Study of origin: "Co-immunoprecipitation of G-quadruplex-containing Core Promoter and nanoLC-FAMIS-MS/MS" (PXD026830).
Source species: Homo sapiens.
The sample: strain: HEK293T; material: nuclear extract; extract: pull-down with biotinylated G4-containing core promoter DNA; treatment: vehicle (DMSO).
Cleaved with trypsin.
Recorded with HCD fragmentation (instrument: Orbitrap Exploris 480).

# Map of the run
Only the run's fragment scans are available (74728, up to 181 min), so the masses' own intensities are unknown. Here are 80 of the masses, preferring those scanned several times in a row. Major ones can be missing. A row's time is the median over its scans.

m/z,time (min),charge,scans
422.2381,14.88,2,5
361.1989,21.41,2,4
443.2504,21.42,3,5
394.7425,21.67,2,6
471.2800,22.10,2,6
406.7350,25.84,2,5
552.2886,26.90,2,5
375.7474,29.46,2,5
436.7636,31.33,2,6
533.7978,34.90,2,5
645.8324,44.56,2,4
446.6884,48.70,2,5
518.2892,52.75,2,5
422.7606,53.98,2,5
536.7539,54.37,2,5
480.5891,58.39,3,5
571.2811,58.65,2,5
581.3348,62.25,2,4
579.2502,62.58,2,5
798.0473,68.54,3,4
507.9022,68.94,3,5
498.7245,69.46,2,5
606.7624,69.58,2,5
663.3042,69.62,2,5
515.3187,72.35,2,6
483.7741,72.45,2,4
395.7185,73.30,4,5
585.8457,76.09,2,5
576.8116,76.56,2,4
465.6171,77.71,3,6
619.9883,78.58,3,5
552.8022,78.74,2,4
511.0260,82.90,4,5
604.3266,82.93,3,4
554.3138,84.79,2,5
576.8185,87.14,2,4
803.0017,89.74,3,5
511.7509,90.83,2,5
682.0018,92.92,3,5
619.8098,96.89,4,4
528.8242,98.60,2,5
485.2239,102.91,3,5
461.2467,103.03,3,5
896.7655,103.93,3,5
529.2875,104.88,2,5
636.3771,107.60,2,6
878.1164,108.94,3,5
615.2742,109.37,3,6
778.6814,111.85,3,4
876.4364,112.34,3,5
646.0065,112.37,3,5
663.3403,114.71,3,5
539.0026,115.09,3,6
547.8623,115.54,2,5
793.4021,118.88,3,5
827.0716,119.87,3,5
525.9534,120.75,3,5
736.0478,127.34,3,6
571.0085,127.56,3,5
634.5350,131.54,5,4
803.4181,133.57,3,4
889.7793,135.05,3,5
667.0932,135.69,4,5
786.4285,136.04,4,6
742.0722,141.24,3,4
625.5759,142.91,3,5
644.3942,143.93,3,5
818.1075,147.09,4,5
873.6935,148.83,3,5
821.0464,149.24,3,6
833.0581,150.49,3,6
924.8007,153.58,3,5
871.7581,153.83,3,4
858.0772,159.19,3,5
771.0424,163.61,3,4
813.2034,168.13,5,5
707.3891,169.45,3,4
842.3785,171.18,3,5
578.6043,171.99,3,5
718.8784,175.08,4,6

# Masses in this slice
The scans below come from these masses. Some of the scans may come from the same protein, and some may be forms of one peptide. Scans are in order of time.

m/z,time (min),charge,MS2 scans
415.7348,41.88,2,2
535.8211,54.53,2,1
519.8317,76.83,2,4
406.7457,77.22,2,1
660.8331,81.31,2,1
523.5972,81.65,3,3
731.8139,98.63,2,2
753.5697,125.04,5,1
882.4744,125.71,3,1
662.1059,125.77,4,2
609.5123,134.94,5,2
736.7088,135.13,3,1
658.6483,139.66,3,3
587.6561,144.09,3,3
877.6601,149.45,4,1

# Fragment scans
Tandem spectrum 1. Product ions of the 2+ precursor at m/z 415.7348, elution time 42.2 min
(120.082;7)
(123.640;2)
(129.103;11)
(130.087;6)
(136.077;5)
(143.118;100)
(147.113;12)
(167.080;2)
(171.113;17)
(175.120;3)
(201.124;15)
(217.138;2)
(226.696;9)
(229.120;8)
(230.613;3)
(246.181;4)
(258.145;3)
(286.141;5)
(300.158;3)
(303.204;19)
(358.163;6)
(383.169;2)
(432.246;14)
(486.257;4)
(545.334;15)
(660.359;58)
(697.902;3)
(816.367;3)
Top candidate: GLDIEGVK [99%]
Protein: Probable ATP-dependent RNA helicase DDX27 (DDX27, Q96GQ7)
Ions assigned: y1-H2O+ (129.103), y1-NH3+ (130.087), a2+ (143.118), y1+ (147.113), b2+ (171.113), internal LD-CO (201.124), internal LD (229.120), y2+ (246.181), a3+ (258.145), b3+ (286.141), internal IEG (300.158), y3+ (303.204), internal DIE (358.163), y4+ (432.246), y5+ (545.334), y6+ (660.359)

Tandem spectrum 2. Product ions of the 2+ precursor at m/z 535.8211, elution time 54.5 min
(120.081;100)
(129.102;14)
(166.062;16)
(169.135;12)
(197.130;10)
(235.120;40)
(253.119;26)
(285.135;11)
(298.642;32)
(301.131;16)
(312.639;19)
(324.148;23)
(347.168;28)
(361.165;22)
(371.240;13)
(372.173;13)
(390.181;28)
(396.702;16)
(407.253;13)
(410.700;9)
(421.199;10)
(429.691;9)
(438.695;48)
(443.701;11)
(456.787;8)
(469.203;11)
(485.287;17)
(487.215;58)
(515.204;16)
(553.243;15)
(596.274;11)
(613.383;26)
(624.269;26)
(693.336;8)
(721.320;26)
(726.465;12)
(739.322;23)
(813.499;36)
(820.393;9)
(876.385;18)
Top candidate: ASVSLKNPVR [90%]
Protein: Probable ATP-dependent RNA helicase DDX27 (DDX27, Q96GQ7)
Ions assigned: y3+ (371.240), y7++ (407.253), y8++ (456.787), y4+ (485.287), y5+ (613.383), y6+ (726.465), y7+ (813.499)

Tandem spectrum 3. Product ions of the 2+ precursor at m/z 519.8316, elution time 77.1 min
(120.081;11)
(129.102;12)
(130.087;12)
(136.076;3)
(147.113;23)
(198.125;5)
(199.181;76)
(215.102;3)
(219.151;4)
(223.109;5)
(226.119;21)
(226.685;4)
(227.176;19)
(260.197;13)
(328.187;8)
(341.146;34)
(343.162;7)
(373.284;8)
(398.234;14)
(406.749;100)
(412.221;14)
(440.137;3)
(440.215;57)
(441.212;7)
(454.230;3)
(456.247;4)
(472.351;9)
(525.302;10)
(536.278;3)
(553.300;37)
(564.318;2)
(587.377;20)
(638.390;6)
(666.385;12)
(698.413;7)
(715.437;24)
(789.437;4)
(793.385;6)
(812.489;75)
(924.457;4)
Top candidate: ILPQDVILK [99%]
Protein: Probable ATP-dependent RNA helicase DDX27 (DDX27, Q96GQ7)
Ions assigned: y1-H2O+ (129.102), y1-NH3+ (130.087), y1+ (147.113), internal PQ-CO (198.125), a2+ (199.181), internal DV (215.102), internal PQ (226.119), b2+ (227.176), y2+ (260.197), internal DVI (328.187), internal PQD (341.146), internal QDV (343.162), y3+ (373.284), y7-NH3++ (398.234), y7++ (406.749), internal PQDV (440.215), internal LPQD (454.230), internal QDVI (456.247), y4+ (472.351), internal PQDVI (553.300), y5+ (587.377), a6+ (638.390), b6+ (666.385), y6-NH3+ (698.413), y6+ (715.437), y7+ (812.489)

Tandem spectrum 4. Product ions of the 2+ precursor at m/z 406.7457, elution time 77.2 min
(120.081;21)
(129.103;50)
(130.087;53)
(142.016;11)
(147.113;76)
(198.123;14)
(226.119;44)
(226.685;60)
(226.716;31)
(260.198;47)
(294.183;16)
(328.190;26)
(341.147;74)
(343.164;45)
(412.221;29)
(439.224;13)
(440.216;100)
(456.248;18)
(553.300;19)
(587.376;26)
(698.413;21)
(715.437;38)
Against scan 3, the neutral mass is about 226.17 Da lighter. The peaks in common include that scan's y1+, y2+, y5+ and y6+. Moved by the same mass: scan 3's b6+ to 440.216 (b4+ here).
Top candidate: PQDVILK [99%]
Protein: Probable ATP-dependent RNA helicase DDX27 (DDX27, Q96GQ7)
Ions assigned: y1-H2O+ (129.103), y1-NH3+ (130.087), y1+ (147.113), a2+ (198.123), b2+ (226.119), y2+ (260.198), internal DVI (328.190), b3+ (341.147), internal QDV (343.164), a4+ (412.221), b4+ (440.216), internal QDVI (456.248), b5+ (553.300), y5+ (587.376), y6-NH3+ (698.413), y6+ (715.437)

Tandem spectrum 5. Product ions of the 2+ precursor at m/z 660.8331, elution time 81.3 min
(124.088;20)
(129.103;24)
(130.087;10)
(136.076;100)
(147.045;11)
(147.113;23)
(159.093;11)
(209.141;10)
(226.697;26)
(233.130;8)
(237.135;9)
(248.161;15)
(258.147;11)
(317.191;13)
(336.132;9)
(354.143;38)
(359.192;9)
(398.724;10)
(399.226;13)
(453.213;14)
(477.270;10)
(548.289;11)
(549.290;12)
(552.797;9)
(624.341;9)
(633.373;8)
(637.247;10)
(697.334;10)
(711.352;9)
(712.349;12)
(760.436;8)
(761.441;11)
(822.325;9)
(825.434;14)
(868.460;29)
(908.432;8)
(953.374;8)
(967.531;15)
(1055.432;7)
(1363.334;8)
Top candidate: TDHVMLFTQTK [99%]
Protein: Probable ATP-dependent RNA helicase DDX27 (DDX27, Q96GQ7)
Ions assigned: y1-H2O+ (129.103), y1-NH3+ (130.087), y1+ (147.113), y2+ (248.161), b3-H2O+ (336.132), b3+ (354.143), y3-NH3+ (359.192), b4+ (453.213), y4+ (477.270), y9++ (552.797), y5+ (624.341), b6+ (697.334), y7+ (868.460), y8+ (967.531)

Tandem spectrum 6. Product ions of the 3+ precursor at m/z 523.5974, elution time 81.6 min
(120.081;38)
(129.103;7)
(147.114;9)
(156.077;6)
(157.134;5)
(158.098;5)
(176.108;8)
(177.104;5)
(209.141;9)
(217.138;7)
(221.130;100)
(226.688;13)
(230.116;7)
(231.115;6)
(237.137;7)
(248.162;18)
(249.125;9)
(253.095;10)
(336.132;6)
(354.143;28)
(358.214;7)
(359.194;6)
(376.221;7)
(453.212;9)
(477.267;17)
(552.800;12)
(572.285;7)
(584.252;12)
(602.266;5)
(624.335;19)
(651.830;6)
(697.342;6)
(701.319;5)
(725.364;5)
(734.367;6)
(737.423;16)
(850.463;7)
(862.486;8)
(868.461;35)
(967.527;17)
Against scan 5, this peptide measures about 248.12 Da heavier. Shared peaks include scan 5's y1+, y2+, y4+, y5+, y7+, y8+ and y9++. Shifted by that mass: that scan's b3+ to 602.266 (b5+ here), b4+ to 701.319 (b6+ here).
Top candidate: TFTDHVMLFTQTK [99%]
Protein: Probable ATP-dependent RNA helicase DDX27 (DDX27, Q96GQ7)
Ions assigned: imm F (120.081), y1-H2O+ (129.103), y1+ (147.114), internal HV-CO (209.141), a2+ (221.130), internal TQ (230.116), b2-H2O+ (231.115), internal HV (237.137), y2+ (248.162), b2+ (249.125), internal DH (253.095), internal TDH-H2O (336.132), internal TDH (354.143), y3-H2O+ (358.214), y3-NH3+ (359.194), y3+ (376.221), internal TDHV (453.212), y4+ (477.267), y9++ (552.800), b5-H2O+ (584.252), b5+ (602.266), y5+ (624.335), y11-H2O++ (651.830), b6+ (701.319), y12-H2O++ (725.364), y12++ (734.367), y6+ (737.423), y7-H2O+ (850.463), y7+ (868.461), y8+ (967.527)

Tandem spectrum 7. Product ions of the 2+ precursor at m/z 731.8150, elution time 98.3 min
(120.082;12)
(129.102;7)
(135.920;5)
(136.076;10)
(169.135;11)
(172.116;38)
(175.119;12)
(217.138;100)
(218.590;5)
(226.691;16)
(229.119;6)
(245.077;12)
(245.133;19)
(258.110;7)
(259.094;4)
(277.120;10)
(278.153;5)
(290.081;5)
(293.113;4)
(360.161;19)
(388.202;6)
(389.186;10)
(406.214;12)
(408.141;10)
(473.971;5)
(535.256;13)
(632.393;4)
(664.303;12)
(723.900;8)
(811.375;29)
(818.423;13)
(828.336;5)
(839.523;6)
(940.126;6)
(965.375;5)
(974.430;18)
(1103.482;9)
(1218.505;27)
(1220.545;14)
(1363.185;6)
Top candidate: MLDEYFEEQMK [99%]
Protein: Probable ATP-dependent RNA helicase DDX27 (DDX27, Q96GQ7)
Ions assigned: imm F (120.082), y1-H2O+ (129.102), imm Y (136.076), a2+ (217.138), internal LD (229.119), internal DE (245.077), b2+ (245.133), internal EQ (258.110), internal EE (259.094), internal FE (277.120), y2+ (278.153), internal EY (293.113), b3+ (360.161), y3-H2O+ (388.202), y3-NH3+ (389.186), y3+ (406.214), internal DEY (408.141), y4+ (535.256), y5+ (664.303), y6+ (811.375), y7+ (974.430), y8+ (1103.482), y9+ (1218.505)

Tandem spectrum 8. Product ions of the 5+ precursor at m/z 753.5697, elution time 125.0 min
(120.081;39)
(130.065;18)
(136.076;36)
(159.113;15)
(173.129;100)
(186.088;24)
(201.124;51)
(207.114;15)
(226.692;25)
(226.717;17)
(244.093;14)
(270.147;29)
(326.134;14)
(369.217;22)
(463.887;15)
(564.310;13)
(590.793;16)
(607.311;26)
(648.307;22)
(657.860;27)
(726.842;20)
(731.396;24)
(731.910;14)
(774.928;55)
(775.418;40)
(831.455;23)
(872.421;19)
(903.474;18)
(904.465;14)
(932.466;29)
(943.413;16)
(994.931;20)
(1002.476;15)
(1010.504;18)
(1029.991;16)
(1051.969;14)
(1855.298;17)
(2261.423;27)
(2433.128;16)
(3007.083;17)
Top candidate: KKGQEAGGFFEDASQYDENLSFQDMNLSRPLLK at M+1 [55%]; alternatively something unlisted [45%]
Protein: Probable ATP-dependent RNA helicase DDX27 (DDX27, Q96GQ7), if the peptide is right
Ions assigned: imm F (120.081), imm Y (136.076), internal AGG (186.088), y11++ (657.860), b14++ (726.842), y12++ (731.396), y13++ (774.928), y14++ (831.455), b9+ (903.474), y17++ (1010.504)

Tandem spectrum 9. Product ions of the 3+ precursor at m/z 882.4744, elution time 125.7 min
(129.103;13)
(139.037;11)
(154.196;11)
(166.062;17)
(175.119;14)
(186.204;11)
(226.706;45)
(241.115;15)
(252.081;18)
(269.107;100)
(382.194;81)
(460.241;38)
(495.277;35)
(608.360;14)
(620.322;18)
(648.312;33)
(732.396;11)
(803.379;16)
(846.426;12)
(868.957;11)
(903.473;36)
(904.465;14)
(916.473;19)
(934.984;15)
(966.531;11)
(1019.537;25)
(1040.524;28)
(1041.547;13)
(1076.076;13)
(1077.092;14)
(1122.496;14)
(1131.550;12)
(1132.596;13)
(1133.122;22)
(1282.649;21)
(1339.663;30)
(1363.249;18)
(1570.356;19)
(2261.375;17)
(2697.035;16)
Top candidate: MHILLGLMGLQVGELHGNLSQTQR [99%]
Protein: Probable ATP-dependent RNA helicase DDX27 (DDX27, Q96GQ7)
Ions assigned: y1+ (175.119), a2+ (241.115), b2+ (269.107), b3+ (382.194), b4+ (495.277), b5+ (608.360), y6+ (732.396), y7+ (846.426), y16++ (868.957), y8+ (903.473), b9+ (966.531), y19++ (1019.537), y9+ (1040.524), y20++ (1076.076), y21++ (1132.596), y11+ (1282.649), y12+ (1339.663)

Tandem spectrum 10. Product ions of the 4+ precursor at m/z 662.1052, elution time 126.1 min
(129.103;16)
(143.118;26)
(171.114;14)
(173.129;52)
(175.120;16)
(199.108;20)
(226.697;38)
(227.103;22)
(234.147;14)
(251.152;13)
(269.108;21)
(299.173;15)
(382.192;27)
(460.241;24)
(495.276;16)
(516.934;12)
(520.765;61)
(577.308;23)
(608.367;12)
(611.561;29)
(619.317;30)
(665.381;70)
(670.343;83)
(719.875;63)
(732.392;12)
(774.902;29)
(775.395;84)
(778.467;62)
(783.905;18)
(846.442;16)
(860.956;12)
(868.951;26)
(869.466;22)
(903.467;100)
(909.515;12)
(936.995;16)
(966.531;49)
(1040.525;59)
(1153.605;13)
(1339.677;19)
The same neutral mass as scan 9, in a different charge state and at about the same time. Recurring here: that scan's b9+, y1+, y6+, y7+, y8+, y9+, y12+ and y16++.
Top candidate: MHILLGLMGLQVGELHGNLSQTQR [99%]
Protein: Probable ATP-dependent RNA helicase DDX27 (DDX27, Q96GQ7)
Ions assigned: internal LG-CO (143.118), internal LG (171.114), y1+ (175.120), internal HI (251.152), b2+ (269.108), internal GLQ (299.173), b3+ (382.192), b4+ (495.276), y9++ (520.765), y10++ (577.308), b5+ (608.367), y5+ (619.317), b6+ (665.381), y12++ (670.343), y13++ (719.875), y6+ (732.392), y14-H2O++ (774.902), y14-NH3++ (775.395), b7+ (778.467), y14++ (783.905), y7+ (846.442), y16++ (868.951), y8+ (903.467), b8+ (909.515), b9+ (966.531), y9+ (1040.525), y10+ (1153.605), y12+ (1339.677)

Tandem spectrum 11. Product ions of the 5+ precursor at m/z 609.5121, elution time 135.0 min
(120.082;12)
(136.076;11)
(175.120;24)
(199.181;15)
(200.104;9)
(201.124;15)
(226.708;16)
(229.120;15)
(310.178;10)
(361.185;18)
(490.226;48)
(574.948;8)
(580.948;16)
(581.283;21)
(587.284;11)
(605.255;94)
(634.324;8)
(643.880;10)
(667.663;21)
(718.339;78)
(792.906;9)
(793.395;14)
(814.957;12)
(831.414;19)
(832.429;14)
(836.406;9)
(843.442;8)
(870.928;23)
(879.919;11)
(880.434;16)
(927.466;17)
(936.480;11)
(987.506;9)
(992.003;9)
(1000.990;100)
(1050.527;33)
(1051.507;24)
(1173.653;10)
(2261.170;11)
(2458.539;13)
Top candidate: LIDHLHNC[Carbamidomethyl]PSFHLSSIEVLILDEADR [99%]
Protein: Probable ATP-dependent RNA helicase DDX27 (DDX27, Q96GQ7)
Ions assigned: imm F (120.082), y1+ (175.120), a2+ (199.181), internal LS (201.124), internal ID (229.120), y3+ (361.185), y4+ (490.226), y5+ (605.255), b17+++ (667.663), y6+ (718.339), b13++ (792.906), y7+ (831.414), b14++ (836.406), b7+ (843.442), b15-H2O++ (870.928), b15++ (879.919), y8-NH3+ (927.466), b16++ (936.480), b17++ (1000.990), b18++ (1050.527)

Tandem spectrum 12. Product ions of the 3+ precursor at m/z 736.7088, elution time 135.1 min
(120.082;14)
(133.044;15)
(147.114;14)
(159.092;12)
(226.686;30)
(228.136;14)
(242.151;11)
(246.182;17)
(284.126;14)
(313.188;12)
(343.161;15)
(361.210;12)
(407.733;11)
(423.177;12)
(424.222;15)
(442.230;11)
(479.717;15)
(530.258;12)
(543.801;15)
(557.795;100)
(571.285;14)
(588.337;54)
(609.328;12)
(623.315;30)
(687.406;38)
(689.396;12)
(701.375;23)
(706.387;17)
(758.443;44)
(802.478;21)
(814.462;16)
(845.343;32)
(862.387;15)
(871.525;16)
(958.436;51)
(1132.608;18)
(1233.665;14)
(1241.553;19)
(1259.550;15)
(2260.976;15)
Top candidate: QLAQFC[Carbamidomethyl]NITTC[Carbamidomethyl]LAVGGLDVK [99%]
Protein: Probable ATP-dependent RNA helicase DDX27 (DDX27, Q96GQ7)
Ions assigned: imm F (120.082), imm C(cam) (133.044), y1+ (147.114), internal NI (228.136), b2+ (242.151), y2+ (246.182), b3+ (313.188), internal GGLD (343.161), y3+ (361.210), b4-NH3+ (424.222), b5-NH3+ (571.285), y6+ (588.337), y7+ (687.406), y8+ (758.443), b7+ (862.387), y9+ (871.525), y11+ (1132.608), y12+ (1233.665)

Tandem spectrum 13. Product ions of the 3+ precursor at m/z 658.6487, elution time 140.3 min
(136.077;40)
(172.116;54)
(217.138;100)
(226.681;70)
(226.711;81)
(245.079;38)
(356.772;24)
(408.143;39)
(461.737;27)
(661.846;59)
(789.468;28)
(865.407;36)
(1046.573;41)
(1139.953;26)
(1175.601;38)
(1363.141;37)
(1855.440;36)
Relative to scan 7, the neutral mass is about 511.31 Da heavier. Moved by the same mass: that scan's y2+ to 789.468 (y6+ here), y4+ to 1046.573 (y8+ here), y5+ to 1175.601 (y9+ here).
Top candidate: MLDEYFEEQMKEIIR [90%]
Protein: Probable ATP-dependent RNA helicase DDX27 (DDX27, Q96GQ7)
Ions assigned: imm Y (136.077), a2+ (217.138), internal DE (245.079), internal DEY (408.143), y10++ (661.846), y6+ (789.468), y13++ (865.407), y8+ (1046.573), y9+ (1175.601)

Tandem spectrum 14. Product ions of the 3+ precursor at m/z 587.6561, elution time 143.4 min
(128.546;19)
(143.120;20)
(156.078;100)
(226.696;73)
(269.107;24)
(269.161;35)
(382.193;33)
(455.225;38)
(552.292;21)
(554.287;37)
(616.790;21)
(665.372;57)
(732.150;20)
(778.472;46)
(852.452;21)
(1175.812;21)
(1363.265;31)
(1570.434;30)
Against scan 10, this peptide measures about 884.45 Da lighter. Shared peaks include that scan's b2+, b3+, b6+ and b7+. Shifted by that mass: scan 10's y9+ to 156.078 (y1+ here), y10+ to 269.161 (y2+ here), y12+ to 455.225 (y4+ here).
Top candidate: MHILLGLMGLQVGELH [99%]
Protein: Probable ATP-dependent RNA helicase DDX27 (DDX27, Q96GQ7)
Ions assigned: y1+ (156.078), b2+ (269.107), y2+ (269.161), b3+ (382.193), y4+ (455.225), y5+ (554.287), b6+ (665.372), b7+ (778.472), y8+ (852.452)

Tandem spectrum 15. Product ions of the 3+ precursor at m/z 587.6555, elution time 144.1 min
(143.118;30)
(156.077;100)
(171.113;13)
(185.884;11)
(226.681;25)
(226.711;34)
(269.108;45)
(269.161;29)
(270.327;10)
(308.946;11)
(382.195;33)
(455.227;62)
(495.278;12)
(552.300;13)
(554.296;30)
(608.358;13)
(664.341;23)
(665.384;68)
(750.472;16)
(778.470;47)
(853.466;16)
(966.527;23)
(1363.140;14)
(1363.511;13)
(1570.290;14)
Same precursor as scan 14. The peaks in common include scan 14's b2+, b3+, b6+, b7+, y1+, y2+, y4+ and y5+.
Top candidate: MHILLGLMGLQVGELH [99%]
Protein: Probable ATP-dependent RNA helicase DDX27 (DDX27, Q96GQ7)
Ions assigned: internal LG-CO (143.118), y1+ (156.077), internal LG (171.113), b2+ (269.108), y2+ (269.161), b3+ (382.195), y4+ (455.227), b4+ (495.278), y5+ (554.296), b5+ (608.358), y6-H2O+ (664.341), b6+ (665.384), a7+ (750.472), b7+ (778.470), b9+ (966.527)

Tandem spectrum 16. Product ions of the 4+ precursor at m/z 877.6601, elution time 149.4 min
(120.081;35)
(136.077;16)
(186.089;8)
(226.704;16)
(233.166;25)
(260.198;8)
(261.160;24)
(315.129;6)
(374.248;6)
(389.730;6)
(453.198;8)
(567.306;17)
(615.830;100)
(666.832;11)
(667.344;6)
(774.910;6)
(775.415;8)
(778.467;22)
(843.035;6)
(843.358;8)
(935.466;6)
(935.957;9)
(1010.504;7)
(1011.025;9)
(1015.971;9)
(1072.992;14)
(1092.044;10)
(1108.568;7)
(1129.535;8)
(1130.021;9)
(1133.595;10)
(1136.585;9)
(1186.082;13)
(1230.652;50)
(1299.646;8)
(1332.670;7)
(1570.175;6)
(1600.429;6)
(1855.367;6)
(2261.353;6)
Top candidate: GQEAGGFFEDASQYDENLSFQDMNLSRPLLK at M+1 [60%]; alternatively something unlisted [40%]
Protein: Probable ATP-dependent RNA helicase DDX27 (DDX27, Q96GQ7), if the peptide is right
Ions assigned: imm F (120.081), imm Y (136.077), b2+ (186.089), y2+ (260.198), b3+ (315.129), y13++ (774.910), y13++ 13C (775.415), y17++ (1010.504), y18++ (1092.044)

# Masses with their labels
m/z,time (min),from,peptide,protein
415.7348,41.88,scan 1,GLDIEGVK,DDX27
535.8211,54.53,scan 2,ASVSLKNPVR,DDX27
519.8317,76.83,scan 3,ILPQDVILK,DDX27
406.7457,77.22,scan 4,PQDVILK,DDX27
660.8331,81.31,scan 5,TDHVMLFTQTK,DDX27
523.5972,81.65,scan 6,TFTDHVMLFTQTK,DDX27
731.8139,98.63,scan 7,MLDEYFEEQMK,DDX27
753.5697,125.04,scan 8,KKGQEAGGFFEDASQYDENLSFQDMNLSRPLLK at M+1 (uncertain),"DDX27, if the peptide is right"
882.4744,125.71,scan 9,MHILLGLMGLQVGELHGNLSQTQR,DDX27
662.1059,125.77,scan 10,MHILLGLMGLQVGELHGNLSQTQR,DDX27
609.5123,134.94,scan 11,LIDHLHNC[Carbamidomethyl]PSFHLSSIEVLILDEADR,DDX27
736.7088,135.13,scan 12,QLAQFC[Carbamidomethyl]NITTC[Carbamidomethyl]LAVGGLDVK,DDX27
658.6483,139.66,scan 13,MLDEYFEEQMKEIIR,DDX27
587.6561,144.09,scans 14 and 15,MHILLGLMGLQVGELH,DDX27
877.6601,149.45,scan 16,GQEAGGFFEDASQYDENLSFQDMNLSRPLLK at M+1 (uncertain),"DDX27, if the peptide is right"

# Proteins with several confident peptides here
- Scans 1, 2, 3, 4, 5, 6, 7, 9, 10, 11, 12, 13, 14 and 15: 12 peptides of Probable ATP-dependent RNA helicase DDX27 (DDX27, Q96GQ7). These scans cover residues 280-299, 319-359, 382-391, 430-442, 448-471, 495-502 and 559-567 of its 765 residues. Scans 8 and 16 may belong here too.